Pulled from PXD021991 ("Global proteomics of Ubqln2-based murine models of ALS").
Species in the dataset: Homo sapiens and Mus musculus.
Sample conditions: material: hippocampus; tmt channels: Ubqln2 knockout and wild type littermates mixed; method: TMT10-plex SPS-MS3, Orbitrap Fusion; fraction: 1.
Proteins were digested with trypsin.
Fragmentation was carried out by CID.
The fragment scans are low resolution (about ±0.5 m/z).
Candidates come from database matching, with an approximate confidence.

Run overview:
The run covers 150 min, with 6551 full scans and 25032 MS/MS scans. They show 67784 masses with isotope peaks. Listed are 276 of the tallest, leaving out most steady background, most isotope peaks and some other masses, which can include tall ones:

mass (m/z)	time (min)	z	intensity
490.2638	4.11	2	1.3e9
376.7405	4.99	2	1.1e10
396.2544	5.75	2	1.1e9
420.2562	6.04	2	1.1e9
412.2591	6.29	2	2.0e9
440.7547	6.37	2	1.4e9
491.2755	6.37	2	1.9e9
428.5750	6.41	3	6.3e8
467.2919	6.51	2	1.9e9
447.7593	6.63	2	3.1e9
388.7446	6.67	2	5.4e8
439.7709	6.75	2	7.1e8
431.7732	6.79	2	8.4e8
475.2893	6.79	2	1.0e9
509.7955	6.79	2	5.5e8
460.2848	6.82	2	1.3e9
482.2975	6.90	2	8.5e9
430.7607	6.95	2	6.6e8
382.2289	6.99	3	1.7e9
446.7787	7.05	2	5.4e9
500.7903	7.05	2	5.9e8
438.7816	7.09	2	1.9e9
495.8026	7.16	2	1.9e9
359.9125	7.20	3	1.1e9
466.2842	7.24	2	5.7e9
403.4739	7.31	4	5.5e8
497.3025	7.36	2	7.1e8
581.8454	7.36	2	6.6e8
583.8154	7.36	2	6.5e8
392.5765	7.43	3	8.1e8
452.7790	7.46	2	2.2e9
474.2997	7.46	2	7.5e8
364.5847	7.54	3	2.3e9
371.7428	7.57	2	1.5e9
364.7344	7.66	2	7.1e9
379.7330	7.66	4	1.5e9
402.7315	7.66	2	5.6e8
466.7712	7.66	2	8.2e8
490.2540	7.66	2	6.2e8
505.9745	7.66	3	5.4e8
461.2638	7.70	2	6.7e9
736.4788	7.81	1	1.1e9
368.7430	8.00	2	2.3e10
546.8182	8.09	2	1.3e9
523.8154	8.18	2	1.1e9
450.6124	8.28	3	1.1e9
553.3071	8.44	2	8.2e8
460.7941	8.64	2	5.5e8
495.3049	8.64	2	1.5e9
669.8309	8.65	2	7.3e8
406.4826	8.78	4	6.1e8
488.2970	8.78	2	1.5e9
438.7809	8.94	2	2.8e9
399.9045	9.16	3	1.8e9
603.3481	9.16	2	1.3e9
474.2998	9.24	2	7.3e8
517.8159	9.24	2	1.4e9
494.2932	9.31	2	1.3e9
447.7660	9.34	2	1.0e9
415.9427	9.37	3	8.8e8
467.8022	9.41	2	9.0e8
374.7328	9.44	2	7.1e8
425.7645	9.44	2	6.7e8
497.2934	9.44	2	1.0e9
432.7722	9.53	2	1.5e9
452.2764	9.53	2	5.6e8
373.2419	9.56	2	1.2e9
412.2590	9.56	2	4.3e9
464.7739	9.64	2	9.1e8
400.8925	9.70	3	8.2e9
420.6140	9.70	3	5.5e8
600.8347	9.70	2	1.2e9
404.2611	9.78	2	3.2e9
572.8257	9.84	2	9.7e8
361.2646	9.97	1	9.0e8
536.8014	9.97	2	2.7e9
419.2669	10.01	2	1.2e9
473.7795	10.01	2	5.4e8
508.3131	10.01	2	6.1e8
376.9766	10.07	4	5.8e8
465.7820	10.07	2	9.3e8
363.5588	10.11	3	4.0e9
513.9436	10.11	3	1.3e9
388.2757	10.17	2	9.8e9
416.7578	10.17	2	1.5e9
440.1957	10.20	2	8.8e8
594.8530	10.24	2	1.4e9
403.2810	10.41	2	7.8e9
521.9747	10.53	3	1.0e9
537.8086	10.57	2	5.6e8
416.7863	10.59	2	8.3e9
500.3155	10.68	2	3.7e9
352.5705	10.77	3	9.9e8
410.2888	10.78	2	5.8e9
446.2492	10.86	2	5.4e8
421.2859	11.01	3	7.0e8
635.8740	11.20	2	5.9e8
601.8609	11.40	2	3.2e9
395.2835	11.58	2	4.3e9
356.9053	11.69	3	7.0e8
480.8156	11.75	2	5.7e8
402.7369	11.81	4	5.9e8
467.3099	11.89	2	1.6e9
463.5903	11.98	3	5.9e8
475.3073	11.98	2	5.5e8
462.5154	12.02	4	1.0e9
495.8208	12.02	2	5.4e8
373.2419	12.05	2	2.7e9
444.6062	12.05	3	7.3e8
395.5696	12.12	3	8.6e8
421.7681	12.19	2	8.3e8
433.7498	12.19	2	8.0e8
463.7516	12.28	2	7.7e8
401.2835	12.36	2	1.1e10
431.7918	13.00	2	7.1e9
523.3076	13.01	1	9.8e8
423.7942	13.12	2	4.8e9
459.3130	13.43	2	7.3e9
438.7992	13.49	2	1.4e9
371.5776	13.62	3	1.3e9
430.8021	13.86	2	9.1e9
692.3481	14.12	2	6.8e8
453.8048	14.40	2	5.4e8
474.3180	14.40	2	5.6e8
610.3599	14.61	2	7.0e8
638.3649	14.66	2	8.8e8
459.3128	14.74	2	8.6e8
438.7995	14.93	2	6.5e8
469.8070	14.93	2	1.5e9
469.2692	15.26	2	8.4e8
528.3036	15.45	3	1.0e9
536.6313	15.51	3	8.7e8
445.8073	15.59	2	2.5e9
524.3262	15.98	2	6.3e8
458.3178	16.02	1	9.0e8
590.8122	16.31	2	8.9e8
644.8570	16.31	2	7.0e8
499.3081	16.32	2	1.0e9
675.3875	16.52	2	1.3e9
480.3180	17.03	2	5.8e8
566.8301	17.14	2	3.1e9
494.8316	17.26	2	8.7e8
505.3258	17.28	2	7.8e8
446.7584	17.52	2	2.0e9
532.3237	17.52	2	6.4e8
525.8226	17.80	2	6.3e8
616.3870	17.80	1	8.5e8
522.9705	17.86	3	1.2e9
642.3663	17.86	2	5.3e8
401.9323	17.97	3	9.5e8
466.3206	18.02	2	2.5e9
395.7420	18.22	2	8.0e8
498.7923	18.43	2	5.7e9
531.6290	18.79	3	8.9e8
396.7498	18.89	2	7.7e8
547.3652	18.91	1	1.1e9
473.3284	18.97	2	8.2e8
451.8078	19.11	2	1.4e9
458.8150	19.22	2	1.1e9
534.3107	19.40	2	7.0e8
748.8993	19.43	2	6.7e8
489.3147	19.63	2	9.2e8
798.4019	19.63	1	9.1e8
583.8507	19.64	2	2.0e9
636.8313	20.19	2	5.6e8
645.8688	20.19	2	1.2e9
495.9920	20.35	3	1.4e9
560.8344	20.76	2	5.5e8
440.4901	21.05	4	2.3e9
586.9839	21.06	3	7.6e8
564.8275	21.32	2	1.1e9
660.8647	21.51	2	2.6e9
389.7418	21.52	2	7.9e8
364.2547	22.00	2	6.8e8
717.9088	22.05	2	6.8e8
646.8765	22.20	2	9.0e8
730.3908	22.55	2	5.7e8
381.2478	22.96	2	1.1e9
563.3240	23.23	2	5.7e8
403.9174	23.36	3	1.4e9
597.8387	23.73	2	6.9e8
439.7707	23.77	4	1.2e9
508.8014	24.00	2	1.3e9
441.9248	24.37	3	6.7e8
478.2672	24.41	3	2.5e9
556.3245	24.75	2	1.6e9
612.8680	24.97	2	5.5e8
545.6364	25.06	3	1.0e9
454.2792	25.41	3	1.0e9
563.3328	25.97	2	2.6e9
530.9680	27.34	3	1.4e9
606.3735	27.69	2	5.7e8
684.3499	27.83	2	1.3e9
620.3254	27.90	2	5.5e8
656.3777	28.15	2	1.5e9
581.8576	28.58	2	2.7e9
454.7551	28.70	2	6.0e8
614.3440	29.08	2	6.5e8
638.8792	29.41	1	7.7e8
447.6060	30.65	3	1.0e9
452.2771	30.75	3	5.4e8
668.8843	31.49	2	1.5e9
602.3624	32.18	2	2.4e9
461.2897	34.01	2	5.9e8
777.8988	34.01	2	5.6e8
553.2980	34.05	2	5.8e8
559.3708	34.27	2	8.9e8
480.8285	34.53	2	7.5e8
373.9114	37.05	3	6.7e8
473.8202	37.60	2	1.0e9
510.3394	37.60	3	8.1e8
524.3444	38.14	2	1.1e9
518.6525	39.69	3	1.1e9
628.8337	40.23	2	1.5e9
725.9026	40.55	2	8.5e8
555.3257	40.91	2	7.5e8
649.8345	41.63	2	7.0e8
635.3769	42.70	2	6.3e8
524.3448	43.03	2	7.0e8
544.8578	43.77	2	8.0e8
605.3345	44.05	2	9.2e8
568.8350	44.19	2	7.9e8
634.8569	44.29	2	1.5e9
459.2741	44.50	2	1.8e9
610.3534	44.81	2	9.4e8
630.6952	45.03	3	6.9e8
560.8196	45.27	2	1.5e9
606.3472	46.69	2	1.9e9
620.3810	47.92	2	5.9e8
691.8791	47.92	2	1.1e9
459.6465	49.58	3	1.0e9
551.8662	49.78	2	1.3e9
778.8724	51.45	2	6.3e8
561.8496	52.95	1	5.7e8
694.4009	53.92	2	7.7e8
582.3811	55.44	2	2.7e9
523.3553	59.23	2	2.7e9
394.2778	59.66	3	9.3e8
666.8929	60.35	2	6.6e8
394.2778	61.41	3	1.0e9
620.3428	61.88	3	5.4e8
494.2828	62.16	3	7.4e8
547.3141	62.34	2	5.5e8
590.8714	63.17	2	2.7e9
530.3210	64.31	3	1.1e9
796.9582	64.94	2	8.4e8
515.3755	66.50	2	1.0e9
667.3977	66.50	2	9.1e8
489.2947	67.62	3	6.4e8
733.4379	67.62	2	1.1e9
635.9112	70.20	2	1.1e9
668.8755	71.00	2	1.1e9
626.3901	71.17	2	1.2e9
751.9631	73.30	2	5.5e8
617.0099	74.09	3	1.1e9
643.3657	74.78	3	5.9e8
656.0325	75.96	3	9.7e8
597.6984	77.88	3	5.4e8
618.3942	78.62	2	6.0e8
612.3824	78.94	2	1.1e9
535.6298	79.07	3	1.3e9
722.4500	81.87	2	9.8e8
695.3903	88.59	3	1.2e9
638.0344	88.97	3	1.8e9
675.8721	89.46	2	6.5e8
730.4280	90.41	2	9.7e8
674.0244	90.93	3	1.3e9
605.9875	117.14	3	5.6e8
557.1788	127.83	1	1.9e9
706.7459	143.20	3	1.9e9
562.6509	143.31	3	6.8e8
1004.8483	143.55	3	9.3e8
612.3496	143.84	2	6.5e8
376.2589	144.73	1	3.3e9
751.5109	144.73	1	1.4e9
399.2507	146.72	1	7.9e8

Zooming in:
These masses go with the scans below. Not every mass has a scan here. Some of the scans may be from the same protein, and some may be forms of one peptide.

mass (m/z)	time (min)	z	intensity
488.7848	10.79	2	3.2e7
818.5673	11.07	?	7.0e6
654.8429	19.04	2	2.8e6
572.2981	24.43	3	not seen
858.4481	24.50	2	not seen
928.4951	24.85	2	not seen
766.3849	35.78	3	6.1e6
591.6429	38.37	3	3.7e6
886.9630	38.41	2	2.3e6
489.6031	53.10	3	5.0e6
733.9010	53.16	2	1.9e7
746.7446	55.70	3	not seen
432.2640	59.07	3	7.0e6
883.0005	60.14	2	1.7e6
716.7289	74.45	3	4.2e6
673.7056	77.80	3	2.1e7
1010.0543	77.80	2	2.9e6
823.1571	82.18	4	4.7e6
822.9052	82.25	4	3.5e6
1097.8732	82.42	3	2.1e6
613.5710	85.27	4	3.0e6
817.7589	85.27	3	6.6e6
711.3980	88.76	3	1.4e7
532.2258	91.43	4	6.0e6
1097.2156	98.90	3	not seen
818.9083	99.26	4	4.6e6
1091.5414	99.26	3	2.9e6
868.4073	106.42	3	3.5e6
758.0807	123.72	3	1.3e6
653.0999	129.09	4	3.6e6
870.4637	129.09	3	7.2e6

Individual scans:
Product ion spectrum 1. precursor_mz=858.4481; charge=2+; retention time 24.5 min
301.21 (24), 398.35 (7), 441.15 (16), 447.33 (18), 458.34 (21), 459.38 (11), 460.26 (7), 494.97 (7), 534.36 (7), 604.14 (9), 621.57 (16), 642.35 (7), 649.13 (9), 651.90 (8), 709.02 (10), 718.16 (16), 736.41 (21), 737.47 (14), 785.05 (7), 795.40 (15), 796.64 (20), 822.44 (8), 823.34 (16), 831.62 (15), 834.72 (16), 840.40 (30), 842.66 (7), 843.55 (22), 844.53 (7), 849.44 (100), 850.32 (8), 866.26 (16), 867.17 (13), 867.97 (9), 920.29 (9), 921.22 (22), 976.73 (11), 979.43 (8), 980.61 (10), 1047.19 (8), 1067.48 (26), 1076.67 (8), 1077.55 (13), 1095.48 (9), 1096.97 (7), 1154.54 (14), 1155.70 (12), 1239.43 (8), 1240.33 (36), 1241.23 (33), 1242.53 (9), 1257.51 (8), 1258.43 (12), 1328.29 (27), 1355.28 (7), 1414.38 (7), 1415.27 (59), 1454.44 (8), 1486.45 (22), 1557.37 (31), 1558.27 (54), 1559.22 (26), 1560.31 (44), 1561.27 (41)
Fragment ions: 301.21: b1, 398.35: y7(2+), 441.15: y4-17, 447.33: a3, 458.34: y4, 534.36: a4, 649.13: b5, 718.16: b6-18, 736.41: b6, 795.40: y7, 866.26: y8, 920.29: b8, 979.43: y9, 1076.67: b10-18, 1240.33: y12, 1241.23: y12 iso1, 1257.51: b11
Plausible peptides:
1) (tmt)-ASSSSSIASSYPVSR at M+1 [99%]

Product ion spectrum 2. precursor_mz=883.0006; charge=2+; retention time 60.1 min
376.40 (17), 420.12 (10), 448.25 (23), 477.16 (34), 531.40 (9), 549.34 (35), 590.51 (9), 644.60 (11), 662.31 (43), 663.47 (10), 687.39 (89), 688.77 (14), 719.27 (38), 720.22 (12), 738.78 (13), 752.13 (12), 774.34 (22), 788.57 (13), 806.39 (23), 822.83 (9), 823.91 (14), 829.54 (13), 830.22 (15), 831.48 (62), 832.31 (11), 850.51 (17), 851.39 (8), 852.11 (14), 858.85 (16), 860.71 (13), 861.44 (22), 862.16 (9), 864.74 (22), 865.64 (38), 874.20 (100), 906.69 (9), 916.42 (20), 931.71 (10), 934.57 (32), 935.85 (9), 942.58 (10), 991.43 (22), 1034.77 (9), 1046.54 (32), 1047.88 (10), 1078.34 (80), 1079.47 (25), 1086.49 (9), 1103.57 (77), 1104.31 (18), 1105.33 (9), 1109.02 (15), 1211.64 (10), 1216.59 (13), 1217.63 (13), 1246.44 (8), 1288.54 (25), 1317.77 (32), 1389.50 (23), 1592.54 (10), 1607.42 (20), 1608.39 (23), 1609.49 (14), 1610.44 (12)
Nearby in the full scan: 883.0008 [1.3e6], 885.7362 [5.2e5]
Fragment ions: 376.40: y1, 420.12: a2, 448.25: b2, 477.16: y2, 531.40: b3-18, 549.34: b3, 590.51: y3, 662.31: b4, 663.47: b4 iso1, 687.39: y4, 719.27: b5, 720.22: b5 iso1, 774.34: y5, 806.39: b6, 831.48: y6, 832.31: y6 iso1, 874.20: precursor-18(2+), 916.42: b7-18, 934.57: b7, 942.58: y7-17, 991.43: b8, 1046.54: y8, 1078.34: b9, 1079.47: b9 iso1, 1086.49: y9-17, 1103.57: y9, 1216.59: y10, 1288.54: b11, 1317.77: y11, 1389.50: b12
Plausible peptides:
1) (tmt)-SMTLGSQGSPITK(tmt) [99%]

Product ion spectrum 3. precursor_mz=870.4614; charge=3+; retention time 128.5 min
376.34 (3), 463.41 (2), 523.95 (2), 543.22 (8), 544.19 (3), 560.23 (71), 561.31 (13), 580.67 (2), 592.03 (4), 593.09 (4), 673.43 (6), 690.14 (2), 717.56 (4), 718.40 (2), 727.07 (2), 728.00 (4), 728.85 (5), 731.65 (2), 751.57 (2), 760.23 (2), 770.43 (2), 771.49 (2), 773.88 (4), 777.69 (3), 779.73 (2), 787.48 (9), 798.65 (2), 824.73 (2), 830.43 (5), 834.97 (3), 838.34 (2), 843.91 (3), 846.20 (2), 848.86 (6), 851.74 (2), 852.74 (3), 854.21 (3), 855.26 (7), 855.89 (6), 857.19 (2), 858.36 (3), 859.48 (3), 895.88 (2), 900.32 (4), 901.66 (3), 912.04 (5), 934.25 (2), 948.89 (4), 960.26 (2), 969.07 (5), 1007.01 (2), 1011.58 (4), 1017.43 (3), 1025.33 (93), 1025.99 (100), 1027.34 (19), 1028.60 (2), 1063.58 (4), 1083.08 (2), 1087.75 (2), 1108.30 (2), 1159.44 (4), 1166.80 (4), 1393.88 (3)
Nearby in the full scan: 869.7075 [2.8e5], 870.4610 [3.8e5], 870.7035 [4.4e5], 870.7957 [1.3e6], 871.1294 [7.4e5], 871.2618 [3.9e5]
Fragment ions: 376.34: y1, 560.23: y3, 561.31: y3 iso1, 673.43: y4, 773.88: b12(2+), 787.48: y5, 855.26: b13(2+), 900.32: y6, 912.04: b14(2+), 969.07: b15(2+), 1017.43: b7, 1025.99: b16(2+), 1063.58: y7, 1159.44: b9
Plausible peptides:
1) (tmt)-LTVPDDM(ox)AANC(cam)IYLNIPSK(tmt) [99%]

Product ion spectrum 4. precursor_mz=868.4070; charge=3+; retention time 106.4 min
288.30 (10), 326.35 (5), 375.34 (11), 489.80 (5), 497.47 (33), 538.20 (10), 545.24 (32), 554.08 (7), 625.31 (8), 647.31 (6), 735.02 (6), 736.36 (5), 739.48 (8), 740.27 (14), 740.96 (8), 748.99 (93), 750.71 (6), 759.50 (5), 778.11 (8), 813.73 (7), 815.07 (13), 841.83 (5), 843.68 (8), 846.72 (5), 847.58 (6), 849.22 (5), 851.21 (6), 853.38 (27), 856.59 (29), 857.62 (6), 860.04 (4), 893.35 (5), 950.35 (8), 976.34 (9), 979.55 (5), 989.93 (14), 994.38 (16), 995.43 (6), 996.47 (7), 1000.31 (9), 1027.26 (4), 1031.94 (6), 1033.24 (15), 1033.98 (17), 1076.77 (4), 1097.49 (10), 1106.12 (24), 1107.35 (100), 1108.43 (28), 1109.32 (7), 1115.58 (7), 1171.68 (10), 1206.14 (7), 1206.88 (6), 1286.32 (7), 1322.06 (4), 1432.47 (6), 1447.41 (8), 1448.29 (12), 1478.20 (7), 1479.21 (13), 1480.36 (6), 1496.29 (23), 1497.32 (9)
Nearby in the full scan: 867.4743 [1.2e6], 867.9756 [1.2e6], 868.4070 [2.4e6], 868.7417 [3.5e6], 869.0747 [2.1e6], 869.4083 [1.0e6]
Fragment ions: 288.30: y2, 375.34: y3, 497.47: b12(3+) or b7(2+), 538.20: y4, 625.31: y5, 647.31: b4, 736.36: b12-18(2+), 739.48: y6, 740.27: y13-17(2+) or y13-18(2+), 748.99: y13(2+), 778.11: b5, 853.38: y7, 893.35: b6, 976.34: b7-18, 989.93: b16(2+), 994.38: b7, 995.43: b7 iso1, 1000.31: y8, 1033.24: b17(2+), 1097.49: y9-17, 1106.12: b18-18(2+), 1107.35: b8, 1108.43: b8 iso1, 1171.68: y10, 1206.14: b20-18(2+), 1432.47: b11
Plausible peptides:
1) (tmt)-EAC(cam)GMDTLPLN(deam)GNFNNSYSLR [90%]
2) (tmt)-EAC(cam)GMDTLPLNGN(deam)FNNSYSLR [5%]

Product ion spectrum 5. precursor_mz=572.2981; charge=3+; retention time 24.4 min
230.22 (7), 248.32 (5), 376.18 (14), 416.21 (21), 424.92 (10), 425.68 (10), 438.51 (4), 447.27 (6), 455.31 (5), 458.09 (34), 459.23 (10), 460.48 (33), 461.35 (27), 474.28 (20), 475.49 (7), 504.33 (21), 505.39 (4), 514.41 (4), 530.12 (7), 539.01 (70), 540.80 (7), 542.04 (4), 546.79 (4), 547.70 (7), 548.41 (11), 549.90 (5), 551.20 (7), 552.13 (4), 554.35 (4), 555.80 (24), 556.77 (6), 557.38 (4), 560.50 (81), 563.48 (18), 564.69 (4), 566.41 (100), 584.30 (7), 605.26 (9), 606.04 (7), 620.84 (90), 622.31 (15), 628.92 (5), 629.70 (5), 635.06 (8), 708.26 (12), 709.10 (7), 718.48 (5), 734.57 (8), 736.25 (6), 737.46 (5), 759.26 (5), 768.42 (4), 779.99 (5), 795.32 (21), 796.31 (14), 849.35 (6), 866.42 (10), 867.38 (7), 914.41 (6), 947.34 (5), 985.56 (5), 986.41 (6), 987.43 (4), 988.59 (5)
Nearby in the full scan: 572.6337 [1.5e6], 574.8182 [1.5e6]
Fragment ions: 416.21: b7-18(2+), 447.27: a3, 458.09: y4, 459.23: y4 iso1, 460.48: b8(2+), 504.33: b9(2+), 539.01: b10-18(2+), 547.70: b10(2+), 566.41: precursor-18(3+), 620.84: y12(2+), 708.26: y6, 709.10: y6 iso1, 736.25: b6, 795.32: y7, 796.31: y7 iso1, 849.35: b7, 866.42: y8, 867.38: y8 iso1
Plausible peptides:
1) (tmt)-ASSSSSIASSYPVSR [99%]

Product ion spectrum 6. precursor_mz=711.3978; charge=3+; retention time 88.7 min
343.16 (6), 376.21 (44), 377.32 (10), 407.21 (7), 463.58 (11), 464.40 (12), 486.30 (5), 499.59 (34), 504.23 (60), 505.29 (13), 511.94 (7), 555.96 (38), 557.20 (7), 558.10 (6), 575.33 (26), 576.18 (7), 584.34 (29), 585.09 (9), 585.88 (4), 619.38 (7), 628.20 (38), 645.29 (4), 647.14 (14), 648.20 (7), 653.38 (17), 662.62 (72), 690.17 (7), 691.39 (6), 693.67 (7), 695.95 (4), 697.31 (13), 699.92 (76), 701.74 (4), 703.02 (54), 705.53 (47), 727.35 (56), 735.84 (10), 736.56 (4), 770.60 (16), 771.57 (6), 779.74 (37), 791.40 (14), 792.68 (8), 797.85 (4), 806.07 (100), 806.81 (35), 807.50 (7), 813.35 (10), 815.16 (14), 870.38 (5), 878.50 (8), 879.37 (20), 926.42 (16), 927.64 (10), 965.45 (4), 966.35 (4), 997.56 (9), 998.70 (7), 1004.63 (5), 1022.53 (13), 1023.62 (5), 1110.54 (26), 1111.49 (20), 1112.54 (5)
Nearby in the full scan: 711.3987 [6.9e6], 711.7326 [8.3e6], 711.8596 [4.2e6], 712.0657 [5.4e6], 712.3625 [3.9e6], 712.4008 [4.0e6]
Fragment ions: 376.21: y1, 377.32: y1 iso1, 486.30: y2-18, 499.59: b8(2+), 504.23: y2, 505.29: y2 iso1, 511.94: y8(2+), 555.96: b9(2+), 575.33: y3, 576.18: y3 iso1, 584.34: b10(2+), 628.20: b11(2+), 645.29: y4-17, 705.53: precursor-18(3+), 735.84: b13(2+), 770.60: b14-18(2+), 779.74: b14(2+), 791.40: y5, 806.07: b15-18(2+), 813.35: b6, 815.16: b15(2+), 878.50: y6, 879.37: b16(2+), 926.42: b7, 965.45: y7, 997.56: b8, 998.70: b8 iso1, 1022.53: y8, 1023.62: y8 iso1, 1110.54: b9, 1111.49: b9 iso1
Plausible peptides:
1) (tmt)-MAGPNLIAIGSSESAQK(tmt) [99%]

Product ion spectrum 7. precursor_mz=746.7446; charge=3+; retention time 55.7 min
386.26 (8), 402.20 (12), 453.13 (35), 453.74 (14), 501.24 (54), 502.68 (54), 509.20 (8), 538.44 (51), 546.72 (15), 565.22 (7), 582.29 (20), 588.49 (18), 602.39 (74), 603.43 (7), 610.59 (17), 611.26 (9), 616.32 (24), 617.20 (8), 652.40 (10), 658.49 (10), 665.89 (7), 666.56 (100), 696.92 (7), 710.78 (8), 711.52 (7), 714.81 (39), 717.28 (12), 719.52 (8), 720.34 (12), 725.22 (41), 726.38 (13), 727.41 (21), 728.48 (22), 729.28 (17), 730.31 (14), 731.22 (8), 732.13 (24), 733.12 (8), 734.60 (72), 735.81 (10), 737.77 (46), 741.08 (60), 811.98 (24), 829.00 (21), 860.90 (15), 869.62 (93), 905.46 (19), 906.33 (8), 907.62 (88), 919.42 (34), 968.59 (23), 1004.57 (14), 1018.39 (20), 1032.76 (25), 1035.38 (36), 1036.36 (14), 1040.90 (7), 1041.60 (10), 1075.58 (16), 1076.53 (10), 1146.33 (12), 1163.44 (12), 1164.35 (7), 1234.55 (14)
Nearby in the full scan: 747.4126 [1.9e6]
Fragment ions: 386.26: b1, 402.20: y3, 453.13: b6(2+), 501.24: y4, 502.68: b7(2+), 509.20: y8-18(2+), 538.44: b8(2+), 565.22: b3-17, 582.29: b3 or y9(2+), 602.39: b9(2+), 616.32: y5, 617.20: y5 iso1, 666.56: b10(2+), 732.13: y12(2+), 811.98: b12(2+), 829.00: y14(2+), 869.62: b13(2+), 905.46: b6, 906.33: b6 iso1, 919.42: b14(2+), 968.59: b15(2+), 1004.57: b7, 1018.39: y8-17, 1032.76: b16(2+), 1035.38: y8, 1036.36: y8 iso1, 1075.58: b8, 1076.53: b8 iso1, 1163.44: y9, 1164.35: y9 iso1, 1234.55: y10
Plausible peptides:
1) (tmt)-RPVPPEVAQQYQDVVQR [99%]

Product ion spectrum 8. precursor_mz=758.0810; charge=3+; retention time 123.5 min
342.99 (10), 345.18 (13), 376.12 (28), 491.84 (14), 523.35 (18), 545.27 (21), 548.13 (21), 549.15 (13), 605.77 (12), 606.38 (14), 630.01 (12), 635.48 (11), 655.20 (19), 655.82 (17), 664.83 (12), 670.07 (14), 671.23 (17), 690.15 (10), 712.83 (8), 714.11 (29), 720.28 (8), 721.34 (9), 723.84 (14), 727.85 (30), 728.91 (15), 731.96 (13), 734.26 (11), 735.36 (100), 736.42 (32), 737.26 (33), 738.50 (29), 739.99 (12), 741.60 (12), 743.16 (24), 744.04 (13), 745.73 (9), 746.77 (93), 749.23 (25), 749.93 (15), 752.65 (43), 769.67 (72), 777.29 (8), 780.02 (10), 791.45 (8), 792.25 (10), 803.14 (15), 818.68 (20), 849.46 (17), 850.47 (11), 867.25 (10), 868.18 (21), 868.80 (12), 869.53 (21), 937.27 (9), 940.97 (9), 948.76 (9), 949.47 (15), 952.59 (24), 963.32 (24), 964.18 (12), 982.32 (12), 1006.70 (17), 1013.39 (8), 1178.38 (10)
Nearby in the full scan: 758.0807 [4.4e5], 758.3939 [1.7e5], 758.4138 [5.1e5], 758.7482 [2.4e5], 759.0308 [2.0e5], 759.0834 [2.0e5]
Fragment ions: 345.18: b1, 376.12: y1, 523.35: y2, 545.27: b3, 605.77: b9(2+), 735.36: y4, 736.42: y4 iso1, 737.26: b5-18, 769.67: b12(2+), 849.46: y5, 963.32: y6, 964.18: y6 iso1
Plausible peptides:
1) (tmt)-N(deam)AEPLINLDVNNPDFK(tmt) [90%]
2) (tmt)-NAEPLIN(deam)LDVNNPDFK(tmt) [5%]

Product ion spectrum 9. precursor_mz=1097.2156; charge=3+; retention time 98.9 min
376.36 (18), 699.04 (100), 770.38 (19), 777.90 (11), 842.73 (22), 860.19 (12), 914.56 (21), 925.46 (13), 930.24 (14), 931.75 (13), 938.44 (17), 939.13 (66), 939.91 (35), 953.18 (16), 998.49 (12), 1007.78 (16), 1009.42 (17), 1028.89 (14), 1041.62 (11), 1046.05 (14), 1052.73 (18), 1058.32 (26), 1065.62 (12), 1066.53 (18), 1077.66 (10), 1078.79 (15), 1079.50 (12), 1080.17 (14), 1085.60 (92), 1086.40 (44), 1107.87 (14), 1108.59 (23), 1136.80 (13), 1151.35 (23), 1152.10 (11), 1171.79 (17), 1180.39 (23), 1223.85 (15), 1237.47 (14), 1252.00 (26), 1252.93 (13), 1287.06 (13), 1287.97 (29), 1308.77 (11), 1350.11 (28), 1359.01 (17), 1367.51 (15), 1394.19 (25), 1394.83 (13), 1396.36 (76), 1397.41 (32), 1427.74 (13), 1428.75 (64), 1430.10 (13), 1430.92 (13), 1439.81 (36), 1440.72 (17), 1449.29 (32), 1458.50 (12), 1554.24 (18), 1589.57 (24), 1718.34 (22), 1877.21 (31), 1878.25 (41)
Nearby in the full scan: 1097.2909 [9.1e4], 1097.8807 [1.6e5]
Fragment ions: 699.04: b4 or y10(2+), 770.38: b5, 777.90: y12(2+), 842.73: y13(2+), 1058.32: y7, 1396.36: y10, 1397.41: y10 iso1, 1458.50: b12
Plausible peptides:
1) (tmt)-QEVIAGSPC(cam)SSLM(ox)EGTPQISSEESYK(tmt) at M+1 [35%]

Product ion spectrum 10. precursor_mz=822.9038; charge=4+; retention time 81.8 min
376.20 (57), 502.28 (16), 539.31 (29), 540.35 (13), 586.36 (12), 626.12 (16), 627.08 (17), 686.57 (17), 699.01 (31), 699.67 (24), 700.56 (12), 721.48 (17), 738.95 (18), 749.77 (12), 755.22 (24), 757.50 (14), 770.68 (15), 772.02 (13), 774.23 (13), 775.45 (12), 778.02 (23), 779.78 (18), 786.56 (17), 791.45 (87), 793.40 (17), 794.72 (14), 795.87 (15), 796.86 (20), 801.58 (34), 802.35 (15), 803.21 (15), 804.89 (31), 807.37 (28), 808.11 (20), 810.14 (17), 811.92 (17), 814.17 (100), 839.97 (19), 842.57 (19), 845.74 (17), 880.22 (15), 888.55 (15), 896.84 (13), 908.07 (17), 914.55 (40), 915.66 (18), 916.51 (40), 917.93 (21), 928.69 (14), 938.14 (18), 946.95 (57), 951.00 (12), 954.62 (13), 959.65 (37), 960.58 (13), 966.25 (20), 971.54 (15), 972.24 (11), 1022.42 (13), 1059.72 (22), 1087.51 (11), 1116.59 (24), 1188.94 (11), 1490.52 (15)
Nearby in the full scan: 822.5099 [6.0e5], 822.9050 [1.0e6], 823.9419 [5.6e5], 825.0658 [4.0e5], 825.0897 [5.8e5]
Fragment ions: 376.20: y1, 539.31: y2, 540.35: y2 iso1, 699.01: y10(2+), 755.22: y4, 778.02: y12(2+), 842.57: y13(2+), 896.84: b15(2+), 914.55: b7, 915.66: b7 iso1, 938.14: b16-18(2+), 946.95: b16(2+), 971.54: y6, 1059.72: y17(2+) or b18(2+)
Plausible peptides:
1) (tmt)-QEVIAGSPC(cam)SSLM(ox)EGTPQISSEESYK(tmt) [99%]

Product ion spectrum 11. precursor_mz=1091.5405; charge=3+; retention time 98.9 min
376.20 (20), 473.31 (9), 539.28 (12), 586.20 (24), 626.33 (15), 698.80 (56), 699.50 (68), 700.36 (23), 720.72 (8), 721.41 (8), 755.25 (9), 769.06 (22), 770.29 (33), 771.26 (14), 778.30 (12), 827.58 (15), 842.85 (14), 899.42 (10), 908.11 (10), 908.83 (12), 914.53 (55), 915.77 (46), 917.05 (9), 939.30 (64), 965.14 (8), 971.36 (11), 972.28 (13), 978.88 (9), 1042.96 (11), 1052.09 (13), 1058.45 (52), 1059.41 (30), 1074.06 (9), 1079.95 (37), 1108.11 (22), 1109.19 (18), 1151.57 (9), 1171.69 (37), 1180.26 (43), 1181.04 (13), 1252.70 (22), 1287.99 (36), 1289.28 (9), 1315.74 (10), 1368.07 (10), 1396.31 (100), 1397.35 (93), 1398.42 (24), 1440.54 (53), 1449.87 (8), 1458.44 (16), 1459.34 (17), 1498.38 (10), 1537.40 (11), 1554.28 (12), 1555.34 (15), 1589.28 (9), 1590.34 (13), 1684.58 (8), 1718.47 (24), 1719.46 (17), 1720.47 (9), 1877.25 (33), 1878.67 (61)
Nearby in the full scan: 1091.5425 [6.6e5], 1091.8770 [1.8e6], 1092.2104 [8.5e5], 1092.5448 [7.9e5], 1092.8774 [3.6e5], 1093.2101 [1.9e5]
Against scan 10, this peptide measures about 15.99 Da lighter. The peaks in common include that scan's b7, y1, y2, y4, y6, y10(2+) and y13(2+). Shifted by that mass, divided by the ion's charge: that scan's b16(2+) to 939.30.
Fragment ions: 376.20: y1, 539.28: y2, 626.33: y3, 698.80: y10(2+), 699.50: b4, 700.36: b4 iso1, 755.25: y4, 770.29: b5, 771.26: b5 iso1, 827.58: b6, 842.85: y13(2+), 908.11: y14(2+), 914.53: b7, 939.30: b16(2+), 971.36: y6, 1058.45: y7, 1059.41: y7 iso1, 1108.11: b19(2+), 1151.57: b20(2+), 1171.69: y8, 1180.26: y19(2+), 1287.99: y22(2+), 1368.07: b24(2+), 1396.31: y10, 1397.35: y10 iso1, 1440.54: b25-18(2+) or b12-18, 1458.44: y25(2+) or b12
Plausible peptides:
1) (tmt)-QEVIAGSPC(cam)SSLMEGTPQISSEESYK(tmt) [99%]

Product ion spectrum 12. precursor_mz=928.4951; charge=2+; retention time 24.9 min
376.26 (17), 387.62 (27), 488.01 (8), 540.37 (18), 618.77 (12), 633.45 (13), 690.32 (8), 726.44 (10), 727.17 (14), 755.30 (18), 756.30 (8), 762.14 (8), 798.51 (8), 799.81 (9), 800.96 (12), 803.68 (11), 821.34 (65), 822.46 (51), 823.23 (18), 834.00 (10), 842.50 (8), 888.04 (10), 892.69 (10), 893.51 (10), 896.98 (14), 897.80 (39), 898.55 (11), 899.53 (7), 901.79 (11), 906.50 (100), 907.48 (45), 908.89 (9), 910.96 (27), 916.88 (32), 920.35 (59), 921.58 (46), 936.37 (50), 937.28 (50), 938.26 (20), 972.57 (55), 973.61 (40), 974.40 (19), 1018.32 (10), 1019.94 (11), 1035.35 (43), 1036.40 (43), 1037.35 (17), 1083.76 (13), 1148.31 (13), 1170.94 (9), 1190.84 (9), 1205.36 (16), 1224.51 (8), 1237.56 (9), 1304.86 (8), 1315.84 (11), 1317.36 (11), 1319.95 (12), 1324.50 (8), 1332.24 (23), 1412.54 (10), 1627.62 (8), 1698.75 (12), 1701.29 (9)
Fragment ions: 376.26: y1, 821.34: y5 or b6, 920.35: y6, 936.37: b7, 1018.32: b8-17, 1035.35: y7 or b8, 1324.50: y10
Plausible peptides:
1) (tmt)-SQSTTSDVPANYK(tmt) [99%]

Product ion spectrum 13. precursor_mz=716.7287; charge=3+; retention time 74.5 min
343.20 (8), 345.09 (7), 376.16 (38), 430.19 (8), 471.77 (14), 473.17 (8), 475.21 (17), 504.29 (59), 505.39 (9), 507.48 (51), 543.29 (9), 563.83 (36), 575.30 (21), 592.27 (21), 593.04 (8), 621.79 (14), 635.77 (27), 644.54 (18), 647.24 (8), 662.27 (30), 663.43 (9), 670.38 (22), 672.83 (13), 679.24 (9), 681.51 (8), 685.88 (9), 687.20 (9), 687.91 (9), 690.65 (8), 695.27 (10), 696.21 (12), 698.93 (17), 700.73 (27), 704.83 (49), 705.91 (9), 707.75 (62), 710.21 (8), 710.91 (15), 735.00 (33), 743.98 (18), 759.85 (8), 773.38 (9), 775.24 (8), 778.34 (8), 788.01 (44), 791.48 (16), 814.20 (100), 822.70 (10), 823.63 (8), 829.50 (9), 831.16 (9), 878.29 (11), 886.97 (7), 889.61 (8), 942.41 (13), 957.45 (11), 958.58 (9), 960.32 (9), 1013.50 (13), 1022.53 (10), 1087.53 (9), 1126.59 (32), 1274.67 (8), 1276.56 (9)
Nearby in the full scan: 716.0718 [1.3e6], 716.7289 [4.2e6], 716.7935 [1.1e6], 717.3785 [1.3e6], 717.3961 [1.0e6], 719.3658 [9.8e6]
Compared with scan 6, this peptide measures about 15.99 Da heavier. Shared peaks include that scan's y1, y2, y3, y5 and y8. Moved by the same mass, divided by the ion's charge: scan 6's b6 to 829.50, b7 to 942.41, b8 to 1013.50, b8(2+) to 507.48, b9 to 1126.59.
Fragment ions: 376.16: y1, 430.19: b2-18, 504.29: y2, 505.39: y2 iso1, 507.48: b8(2+), 563.83: b9(2+), 575.30: y3, 592.27: b10(2+), 635.77: b11(2+), 662.27: y4, 663.43: y4 iso1, 670.38: b12-18(2+), 679.24: b12(2+), 710.91: precursor-18(3+), 735.00: b13-18(2+), 743.98: b13(2+), 773.38: y5-18, 778.34: b14-18(2+), 791.48: y5, 822.70: y14(2+) or b15(2+), 829.50: b6, 942.41: b7, 1013.50: b8, 1022.53: y8, 1126.59: b9
Plausible peptides:
1) (tmt)-M(ox)AGPNLIAIGSSESAQK(tmt) [99%]

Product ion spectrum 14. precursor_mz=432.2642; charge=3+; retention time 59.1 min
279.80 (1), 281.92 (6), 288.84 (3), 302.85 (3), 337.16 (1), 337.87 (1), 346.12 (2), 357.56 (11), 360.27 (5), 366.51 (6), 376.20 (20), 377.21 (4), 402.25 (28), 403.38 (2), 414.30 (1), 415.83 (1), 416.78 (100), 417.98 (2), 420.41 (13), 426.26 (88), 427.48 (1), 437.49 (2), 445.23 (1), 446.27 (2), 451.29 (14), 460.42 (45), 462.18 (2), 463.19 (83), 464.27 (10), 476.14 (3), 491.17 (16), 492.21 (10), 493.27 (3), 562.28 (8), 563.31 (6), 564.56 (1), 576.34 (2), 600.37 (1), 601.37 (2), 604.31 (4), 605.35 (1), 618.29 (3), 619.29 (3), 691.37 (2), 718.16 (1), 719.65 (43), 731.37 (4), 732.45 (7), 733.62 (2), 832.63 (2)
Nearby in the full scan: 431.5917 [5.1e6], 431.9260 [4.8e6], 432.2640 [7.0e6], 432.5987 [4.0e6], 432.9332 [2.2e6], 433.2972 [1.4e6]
Fragment ions: 288.84: y3(2+), 360.27: b4(2+), 376.20: y1, 377.21: b1, 416.78: b5(2+), 426.26: precursor-18(3+), 446.27: y2-17, 460.42: b6(2+), 463.19: y2, 464.27: y2 iso1, 476.14: b2, 604.31: b3, 605.35: b3 iso1, 691.37: y4
Plausible peptides:
1) (tmt)-FVQDLSK(tmt) [55%]
2) (tmt)-FNLDISK(tmt) [35%]

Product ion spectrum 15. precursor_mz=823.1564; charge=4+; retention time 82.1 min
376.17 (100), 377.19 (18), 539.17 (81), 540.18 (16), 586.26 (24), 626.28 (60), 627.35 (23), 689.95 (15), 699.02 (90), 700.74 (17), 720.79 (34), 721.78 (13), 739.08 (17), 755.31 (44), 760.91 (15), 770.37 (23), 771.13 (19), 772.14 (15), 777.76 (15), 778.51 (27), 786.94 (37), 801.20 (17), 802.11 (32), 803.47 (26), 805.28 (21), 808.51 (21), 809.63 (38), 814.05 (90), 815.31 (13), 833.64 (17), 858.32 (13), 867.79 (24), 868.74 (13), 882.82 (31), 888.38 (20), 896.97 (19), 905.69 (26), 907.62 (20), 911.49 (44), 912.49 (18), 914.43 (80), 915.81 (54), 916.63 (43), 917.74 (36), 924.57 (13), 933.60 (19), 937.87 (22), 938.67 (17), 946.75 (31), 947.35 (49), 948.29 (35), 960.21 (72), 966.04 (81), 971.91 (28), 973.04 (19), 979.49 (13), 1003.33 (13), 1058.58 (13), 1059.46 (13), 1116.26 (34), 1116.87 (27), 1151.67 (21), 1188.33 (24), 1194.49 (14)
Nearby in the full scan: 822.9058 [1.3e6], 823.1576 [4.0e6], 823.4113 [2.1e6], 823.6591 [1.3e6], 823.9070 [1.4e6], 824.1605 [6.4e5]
Fragment ions: 376.17: y1, 377.19: y1 iso1, 539.17: y2, 540.18: y2 iso1, 586.26: b3, 626.28: y3, 627.35: y3 iso1, 755.31: y4, 770.37: b5, 777.76: y12(2+), 803.47: b13(2+), 867.79: b14(2+), 914.43: b7, 915.81: y14(2+), 937.87: b16-18(2+), 947.35: b16(2+), 1059.46: y17(2+) or b18(2+), 1116.26: b19(2+)
Plausible peptides:
1) (tmt)-QEVIAGSPC(cam)SSLM(ox)EGTPQISSEESYK(tmt) at M+1 [98%]

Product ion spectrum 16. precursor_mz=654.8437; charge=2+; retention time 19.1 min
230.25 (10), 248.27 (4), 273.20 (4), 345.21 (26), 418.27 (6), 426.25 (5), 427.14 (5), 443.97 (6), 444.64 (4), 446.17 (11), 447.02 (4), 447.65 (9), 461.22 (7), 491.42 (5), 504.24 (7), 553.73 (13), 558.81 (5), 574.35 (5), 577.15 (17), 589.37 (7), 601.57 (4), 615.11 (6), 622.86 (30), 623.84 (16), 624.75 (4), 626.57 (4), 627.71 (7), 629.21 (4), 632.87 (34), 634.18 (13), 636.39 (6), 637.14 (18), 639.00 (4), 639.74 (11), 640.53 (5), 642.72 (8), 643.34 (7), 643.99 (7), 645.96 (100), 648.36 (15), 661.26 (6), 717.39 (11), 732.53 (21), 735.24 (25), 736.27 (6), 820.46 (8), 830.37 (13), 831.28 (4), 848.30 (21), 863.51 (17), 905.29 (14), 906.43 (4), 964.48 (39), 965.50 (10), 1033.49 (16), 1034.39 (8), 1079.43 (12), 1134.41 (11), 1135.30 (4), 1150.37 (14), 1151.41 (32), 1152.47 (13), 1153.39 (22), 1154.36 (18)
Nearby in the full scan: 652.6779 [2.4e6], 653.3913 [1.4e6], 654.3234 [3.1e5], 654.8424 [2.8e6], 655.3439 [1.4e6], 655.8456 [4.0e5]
Fragment ions: 345.21: b1, 418.27: a2, 446.17: b2, 447.02: b2 iso1, 461.22: y4, 574.35: y5, 577.15: b3, 643.34: y6-18, 645.96: precursor-18(2+), 648.36: b4, 661.26: y6, 717.39: b5-18, 732.53: y7, 735.24: b5, 736.27: b5 iso1, 820.46: a6, 830.37: b6-18, 831.28: b6-18 iso1, 848.30: b6, 863.51: y8, 905.29: b7, 906.43: b7 iso1, 964.48: y9, 965.50: y9 iso1, 1033.49: b8, 1034.39: b8 iso1, 1134.41: b9, 1135.30: b9 iso1
Plausible peptides:
1) (tmt)-DTMASIGQTR [99%]

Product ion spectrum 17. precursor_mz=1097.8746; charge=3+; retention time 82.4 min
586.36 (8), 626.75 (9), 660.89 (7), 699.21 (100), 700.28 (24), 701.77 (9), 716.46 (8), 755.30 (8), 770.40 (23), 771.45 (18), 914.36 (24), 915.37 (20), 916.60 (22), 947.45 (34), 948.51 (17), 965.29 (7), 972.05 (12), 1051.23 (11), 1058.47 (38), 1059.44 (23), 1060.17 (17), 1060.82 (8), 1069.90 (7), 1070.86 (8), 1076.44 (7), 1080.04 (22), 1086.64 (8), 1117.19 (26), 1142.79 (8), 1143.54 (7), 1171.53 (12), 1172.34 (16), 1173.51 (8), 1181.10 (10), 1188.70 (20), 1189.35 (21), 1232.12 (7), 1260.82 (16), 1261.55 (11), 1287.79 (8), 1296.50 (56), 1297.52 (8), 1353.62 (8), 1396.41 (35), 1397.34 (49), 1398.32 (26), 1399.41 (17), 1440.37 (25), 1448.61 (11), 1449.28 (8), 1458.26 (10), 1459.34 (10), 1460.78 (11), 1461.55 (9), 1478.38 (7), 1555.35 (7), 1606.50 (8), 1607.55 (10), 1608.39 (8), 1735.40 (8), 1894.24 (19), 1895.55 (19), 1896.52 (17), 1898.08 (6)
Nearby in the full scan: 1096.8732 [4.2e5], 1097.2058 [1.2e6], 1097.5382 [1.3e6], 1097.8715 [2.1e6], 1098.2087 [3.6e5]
Fragment ions: 586.36: y8(2+), 699.21: y10(2+), 755.30: y4, 947.45: b16(2+), 1058.47: y7, 1060.17: b18(2+), 1171.53: y8, 1172.34: b9, 1173.51: b9 iso1, 1396.41: y10, 1448.61: b25-18(2+), 1606.50: b13
Plausible peptides:
1) (tmt)-Q(deam)EVIAGSPC(cam)SSLM(ox)EGTPQISSEESYK(tmt) at M+2 [70%]
2) (tmt)-QEVIAGSPC(cam)SSLM(ox)EGTPQISSEESYK(tmt) at M+3 [15%]

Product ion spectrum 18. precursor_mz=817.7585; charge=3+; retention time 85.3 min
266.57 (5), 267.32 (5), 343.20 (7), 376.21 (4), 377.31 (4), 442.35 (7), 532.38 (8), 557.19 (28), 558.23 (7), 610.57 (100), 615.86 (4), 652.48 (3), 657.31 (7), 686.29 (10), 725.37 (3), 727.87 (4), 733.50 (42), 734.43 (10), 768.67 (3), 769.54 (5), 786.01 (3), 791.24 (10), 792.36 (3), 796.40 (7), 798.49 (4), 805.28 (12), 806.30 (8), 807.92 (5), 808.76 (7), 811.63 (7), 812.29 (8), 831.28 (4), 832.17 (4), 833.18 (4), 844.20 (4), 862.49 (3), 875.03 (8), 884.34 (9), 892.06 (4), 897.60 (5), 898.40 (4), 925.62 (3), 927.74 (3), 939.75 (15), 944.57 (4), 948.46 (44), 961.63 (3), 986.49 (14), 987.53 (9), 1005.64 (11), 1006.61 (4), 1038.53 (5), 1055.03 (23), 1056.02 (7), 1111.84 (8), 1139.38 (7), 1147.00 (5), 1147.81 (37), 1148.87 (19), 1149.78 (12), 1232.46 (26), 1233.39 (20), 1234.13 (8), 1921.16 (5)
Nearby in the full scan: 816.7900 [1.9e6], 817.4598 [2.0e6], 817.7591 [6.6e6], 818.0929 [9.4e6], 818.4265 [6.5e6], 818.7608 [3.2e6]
Fragment ions: 266.57: y2(2+), 343.20: b1, 376.21: y1, 442.35: b2, 532.38: y2, 557.19: b3, 558.23: b3 iso1, 610.57: y8(2+), 686.29: b4, 733.50: y10(2+), 791.24: y11(2+), 796.40: b5-18, 831.28: y5, 944.57: y6, 948.46: y14(2+), 986.49: b7, 987.53: b7 iso1, 1005.64: y15(2+), 1038.53: b16(2+), 1055.03: y16(2+), 1232.46: b9, 1233.39: b9 iso1
Plausible peptides:
1) (tmt)-IVDEQGDMDFQISPDRK(tmt) [99%]

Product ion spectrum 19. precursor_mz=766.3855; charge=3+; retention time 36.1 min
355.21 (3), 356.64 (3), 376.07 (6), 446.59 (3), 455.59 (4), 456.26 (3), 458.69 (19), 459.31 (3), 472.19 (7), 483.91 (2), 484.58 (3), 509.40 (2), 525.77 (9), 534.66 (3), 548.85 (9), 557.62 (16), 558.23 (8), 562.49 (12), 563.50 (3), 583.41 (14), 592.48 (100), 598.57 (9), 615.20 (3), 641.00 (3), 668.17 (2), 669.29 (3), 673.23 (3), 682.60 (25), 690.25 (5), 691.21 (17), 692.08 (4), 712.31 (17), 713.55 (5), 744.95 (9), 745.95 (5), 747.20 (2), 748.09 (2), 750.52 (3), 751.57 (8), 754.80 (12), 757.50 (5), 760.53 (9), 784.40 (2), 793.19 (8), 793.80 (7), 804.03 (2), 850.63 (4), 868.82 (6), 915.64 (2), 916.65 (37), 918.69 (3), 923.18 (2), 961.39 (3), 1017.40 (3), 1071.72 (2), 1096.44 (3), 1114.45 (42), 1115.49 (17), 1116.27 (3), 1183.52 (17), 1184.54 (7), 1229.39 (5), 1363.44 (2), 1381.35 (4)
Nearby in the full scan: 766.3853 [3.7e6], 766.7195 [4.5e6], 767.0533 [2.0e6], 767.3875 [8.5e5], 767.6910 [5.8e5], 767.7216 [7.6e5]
Fragment ions: 356.64: b4(2+), 458.69: y5(2+), 525.77: b8-18(2+), 534.66: b8(2+), 558.23: y7(2+), 562.49: y2, 563.50: y2 iso1, 583.41: b9-18(2+), 592.48: b9(2+), 641.00: b10(2+), 682.60: b11-18(2+), 690.25: y3, 691.21: b11(2+), 712.31: b4, 744.95: y11(2+), 760.53: precursor-18(3+), 850.63: y13(2+), 916.65: y5, 961.39: b15(2+), 1017.40: y6, 1114.45: y7, 1115.49: y7 iso1, 1183.52: b9, 1184.54: b9 iso1
Plausible peptides:
1) (tmt)-C(cam)AHNPTGTDPTPEQWK(tmt) [99%]

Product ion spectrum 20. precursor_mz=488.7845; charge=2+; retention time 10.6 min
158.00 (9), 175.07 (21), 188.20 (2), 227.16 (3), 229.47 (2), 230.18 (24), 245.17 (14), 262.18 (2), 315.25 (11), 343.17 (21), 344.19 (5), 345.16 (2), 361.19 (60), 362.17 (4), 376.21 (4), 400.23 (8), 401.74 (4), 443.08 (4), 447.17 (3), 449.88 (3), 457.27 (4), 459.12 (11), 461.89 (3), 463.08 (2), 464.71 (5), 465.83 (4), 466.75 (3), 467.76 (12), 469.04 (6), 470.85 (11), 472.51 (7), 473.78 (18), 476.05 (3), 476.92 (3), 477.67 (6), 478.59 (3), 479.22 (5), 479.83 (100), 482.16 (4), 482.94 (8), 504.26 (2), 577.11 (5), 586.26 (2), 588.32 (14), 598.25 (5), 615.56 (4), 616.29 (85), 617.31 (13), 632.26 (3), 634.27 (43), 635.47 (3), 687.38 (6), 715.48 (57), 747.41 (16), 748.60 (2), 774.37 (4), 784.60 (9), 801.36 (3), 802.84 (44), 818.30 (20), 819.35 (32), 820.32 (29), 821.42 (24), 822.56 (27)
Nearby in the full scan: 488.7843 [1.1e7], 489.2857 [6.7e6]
Fragment ions: 158.00: y1-17, 175.07: y1, 245.17: y2-17, 262.18: y2, 315.25: a1, 343.17: b1, 361.19: y3, 362.17: y3 iso1, 400.23: b2, 459.12: a3, 479.83: precursor-18(2+), 588.32: a4, 598.25: b4-18, 616.29: b4, 617.31: b4 iso1, 634.27: y6, 687.38: a5, 715.48: b5, 774.37: a6
Plausible peptides:
1) (tmt)-LGSEVSR [99%]

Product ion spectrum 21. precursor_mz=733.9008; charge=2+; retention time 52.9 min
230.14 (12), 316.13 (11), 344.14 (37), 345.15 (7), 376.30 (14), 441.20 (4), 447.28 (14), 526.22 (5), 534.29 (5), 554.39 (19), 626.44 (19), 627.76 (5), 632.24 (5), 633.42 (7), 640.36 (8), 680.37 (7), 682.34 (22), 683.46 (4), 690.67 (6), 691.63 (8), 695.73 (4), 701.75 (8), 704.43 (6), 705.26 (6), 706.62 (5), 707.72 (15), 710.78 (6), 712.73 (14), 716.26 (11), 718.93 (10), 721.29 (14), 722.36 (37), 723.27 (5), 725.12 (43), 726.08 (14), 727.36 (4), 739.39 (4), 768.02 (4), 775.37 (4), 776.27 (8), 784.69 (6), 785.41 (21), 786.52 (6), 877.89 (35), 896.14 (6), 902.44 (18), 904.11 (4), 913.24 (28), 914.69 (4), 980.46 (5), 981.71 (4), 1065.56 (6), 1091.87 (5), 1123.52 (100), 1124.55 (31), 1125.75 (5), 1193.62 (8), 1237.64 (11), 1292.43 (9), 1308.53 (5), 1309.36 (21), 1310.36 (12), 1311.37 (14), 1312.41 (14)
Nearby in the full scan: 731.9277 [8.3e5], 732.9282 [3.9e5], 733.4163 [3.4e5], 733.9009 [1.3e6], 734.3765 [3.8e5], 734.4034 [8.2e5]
Fragment ions: 316.13: a1, 344.14: b1, 441.20: b2, 526.22: a3, 554.39: b3, 682.34: b4, 683.46: b4 iso1, 721.29: b5-18, 722.36: b5-17, 723.27: b5-17 iso1, 725.12: precursor-18(2+), 739.39: b5, 785.41: y6, 786.52: y6 iso1, 902.44: b6, 913.24: y7, 1065.56: b7, 1123.52: y9, 1124.55: y9 iso1, 1193.62: b8
Plausible peptides:
1) (tmt)-NPLQGYYQVR [99%]

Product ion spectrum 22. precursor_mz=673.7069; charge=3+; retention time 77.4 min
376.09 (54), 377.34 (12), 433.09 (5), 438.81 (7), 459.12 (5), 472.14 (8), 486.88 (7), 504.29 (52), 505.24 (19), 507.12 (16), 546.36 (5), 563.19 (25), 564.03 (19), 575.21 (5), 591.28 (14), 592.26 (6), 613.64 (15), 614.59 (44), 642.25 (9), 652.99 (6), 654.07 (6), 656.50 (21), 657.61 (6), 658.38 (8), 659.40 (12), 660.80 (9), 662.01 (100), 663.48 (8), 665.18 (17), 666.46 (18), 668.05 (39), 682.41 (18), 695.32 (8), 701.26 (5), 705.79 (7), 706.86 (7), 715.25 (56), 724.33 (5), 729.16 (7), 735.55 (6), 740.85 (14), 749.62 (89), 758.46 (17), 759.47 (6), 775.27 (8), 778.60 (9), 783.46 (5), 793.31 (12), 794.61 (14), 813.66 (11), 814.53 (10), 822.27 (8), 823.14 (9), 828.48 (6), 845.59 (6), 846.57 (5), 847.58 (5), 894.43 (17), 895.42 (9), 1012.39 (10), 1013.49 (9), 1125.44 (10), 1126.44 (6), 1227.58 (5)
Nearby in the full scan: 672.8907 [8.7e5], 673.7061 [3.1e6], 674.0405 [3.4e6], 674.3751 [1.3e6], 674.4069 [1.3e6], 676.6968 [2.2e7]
Fragment ions: 376.09: y1, 472.14: b2, 504.29: y2, 505.24: y2 iso1, 507.12: b7(2+), 563.19: b8(2+), 591.28: y3, 592.26: y3 iso1, 660.80: y10-17(2+) or y10-18(2+), 682.41: b4, 705.79: b11-18(2+), 715.25: b11(2+), 749.62: b12-18(2+), 758.46: b12(2+), 775.27: y5-18, 783.46: b5, 793.31: y5, 894.43: y6, 895.42: y6 iso1, 1012.39: b7, 1125.44: b8, 1126.44: b8 iso1
Plausible peptides:
1) (tmt)-ELPITNDITDSSQK(tmt) [99%]

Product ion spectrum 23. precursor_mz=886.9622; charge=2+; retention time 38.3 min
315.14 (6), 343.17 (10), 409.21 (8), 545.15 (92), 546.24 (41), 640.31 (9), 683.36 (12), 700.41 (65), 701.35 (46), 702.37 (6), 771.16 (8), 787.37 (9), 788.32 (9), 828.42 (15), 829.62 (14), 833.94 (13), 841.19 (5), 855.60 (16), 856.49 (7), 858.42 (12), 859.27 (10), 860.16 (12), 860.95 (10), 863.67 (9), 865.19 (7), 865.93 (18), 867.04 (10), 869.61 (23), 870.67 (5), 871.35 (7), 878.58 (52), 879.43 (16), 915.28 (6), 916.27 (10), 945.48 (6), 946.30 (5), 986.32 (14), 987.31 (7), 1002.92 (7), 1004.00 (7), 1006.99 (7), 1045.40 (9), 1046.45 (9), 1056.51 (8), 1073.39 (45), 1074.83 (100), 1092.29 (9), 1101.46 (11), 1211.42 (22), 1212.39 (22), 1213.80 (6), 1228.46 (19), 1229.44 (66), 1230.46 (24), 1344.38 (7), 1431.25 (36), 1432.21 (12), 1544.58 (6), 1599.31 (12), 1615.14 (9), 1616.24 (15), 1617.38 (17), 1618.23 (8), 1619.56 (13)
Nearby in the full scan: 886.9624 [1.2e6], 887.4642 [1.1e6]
Fragment ions: 315.14: a1, 343.17: b1, 545.15: b3, 546.24: b3 iso1, 683.36: y6-17, 700.41: y6, 771.16: y7, 787.37: b5, 828.42: y8, 841.19: b6-17, 858.42: b6, 915.28: y9, 945.48: b7, 986.32: y10, 987.31: y10 iso1, 1045.40: a9, 1056.51: b9-17, 1073.39: b9, 1211.42: y12-17, 1228.46: y12
Plausible peptides:
1) (tmt)-ISDQNASGAPPMTVR [99%]

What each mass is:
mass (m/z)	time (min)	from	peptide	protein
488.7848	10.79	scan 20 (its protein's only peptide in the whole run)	(tmt)-LGSEVSR	Relch (rests on one peptide)
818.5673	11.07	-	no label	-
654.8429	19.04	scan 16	(tmt)-DTMASIGQTR	C4b (or a close relative)
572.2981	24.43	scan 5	(tmt)-ASSSSSIASSYPVSR	Arhgef17
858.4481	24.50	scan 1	(tmt)-ASSSSSIASSYPVSR at M+1	Arhgef17
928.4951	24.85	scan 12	(tmt)-SQSTTSDVPANYK(tmt)	Tbc1d22b
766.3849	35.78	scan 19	(tmt)-C(cam)AHNPTGTDPTPEQWK(tmt)	Got1
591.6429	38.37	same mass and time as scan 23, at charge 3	(tmt)-ISDQNASGAPPMTVR	Tbc1d22b
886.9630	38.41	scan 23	(tmt)-ISDQNASGAPPMTVR	Tbc1d22b
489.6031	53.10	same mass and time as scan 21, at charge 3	(tmt)-NPLQGYYQVR	Adgrl1
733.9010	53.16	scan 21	(tmt)-NPLQGYYQVR	Adgrl1
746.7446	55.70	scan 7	(tmt)-RPVPPEVAQQYQDVVQR	Cc2d1a
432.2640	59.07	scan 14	(tmt)-FVQDLSK(tmt) (uncertain)	-
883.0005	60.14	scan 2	(tmt)-SMTLGSQGSPITK(tmt)	Arhgef17
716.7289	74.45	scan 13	(tmt)-M(ox)AGPNLIAIGSSESAQK(tmt)	Ddah1
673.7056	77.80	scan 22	(tmt)-ELPITNDITDSSQK(tmt)	Ank2
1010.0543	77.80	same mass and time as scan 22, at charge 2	(tmt)-ELPITNDITDSSQK(tmt)	Ank2
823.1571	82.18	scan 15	(tmt)-QEVIAGSPC(cam)SSLM(ox)EGTPQISSEESYK(tmt) at M+1	Ank2
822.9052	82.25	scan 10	(tmt)-QEVIAGSPC(cam)SSLM(ox)EGTPQISSEESYK(tmt)	Ank2
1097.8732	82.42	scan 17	(tmt)-Q(deam)EVIAGSPC(cam)SSLM(ox)EGTPQISSEESYK(tmt) at M+2 (uncertain)	Ank2
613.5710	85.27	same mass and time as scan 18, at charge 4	(tmt)-IVDEQGDMDFQISPDRK(tmt)	Ank2
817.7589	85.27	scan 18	(tmt)-IVDEQGDMDFQISPDRK(tmt)	Ank2
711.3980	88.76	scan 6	(tmt)-MAGPNLIAIGSSESAQK(tmt)	Ddah1
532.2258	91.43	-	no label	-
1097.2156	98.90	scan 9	(tmt)-QEVIAGSPC(cam)SSLM(ox)EGTPQISSEESYK(tmt) at M+1 (only a guess)	Ank2, if the peptide is right
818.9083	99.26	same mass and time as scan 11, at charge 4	(tmt)-QEVIAGSPC(cam)SSLMEGTPQISSEESYK(tmt)	Ank2
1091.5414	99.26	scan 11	(tmt)-QEVIAGSPC(cam)SSLMEGTPQISSEESYK(tmt)	Ank2
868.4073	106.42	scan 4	(tmt)-EAC(cam)GMDTLPLN(deam)GNFNNSYSLR (site uncertain)	Adgrl1
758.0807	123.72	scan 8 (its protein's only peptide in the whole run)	(tmt)-N(deam)AEPLINLDVNNPDFK(tmt) (site uncertain)	RTRAF (rests on one peptide)
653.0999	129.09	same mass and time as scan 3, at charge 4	(tmt)-LTVPDDM(ox)AANC(cam)IYLNIPSK(tmt)	Ddah1
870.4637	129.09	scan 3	(tmt)-LTVPDDM(ox)AANC(cam)IYLNIPSK(tmt)	Ddah1

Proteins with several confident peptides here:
- Scans 1, 2 and 5: 2 peptides of Rho guanine nucleotide exchange factor 17 (Arhgef17, Q80U35). These scans cover residues 229-243 and 1805-1817 of its 2057 residues.
- Scans 3, 6 and 13: 2 peptides of N(G),N(G)-dimethylarginine dimethylaminohydrolase 1 (Ddah1, Q9CWS0). These scans cover residues 180-196 and 212-230 of its 285 residues.
- Scans 4 and 21: 2 peptides of Adhesion G protein-coupled receptor L1 (Adgrl1, Q80TR1). These scans cover residues 1229-1249 and 1427-1436 of its 1466 residues.
- Scans 10, 11, 15, 17, 18 and 22: 3 peptides of Ankyrin-2 (Ank2, Q8C8R3). These scans cover residues 2078-2094, 2170-2195 and 2241-2254 of its 3898 residues. Scan 9 may belong here too.
- Scans 12 and 23: 2 peptides of TBC1 domain family, member 22B (Tbc1d22b, Q80VE5). These scans cover residues 114-126 and 167-181 of its 505 residues.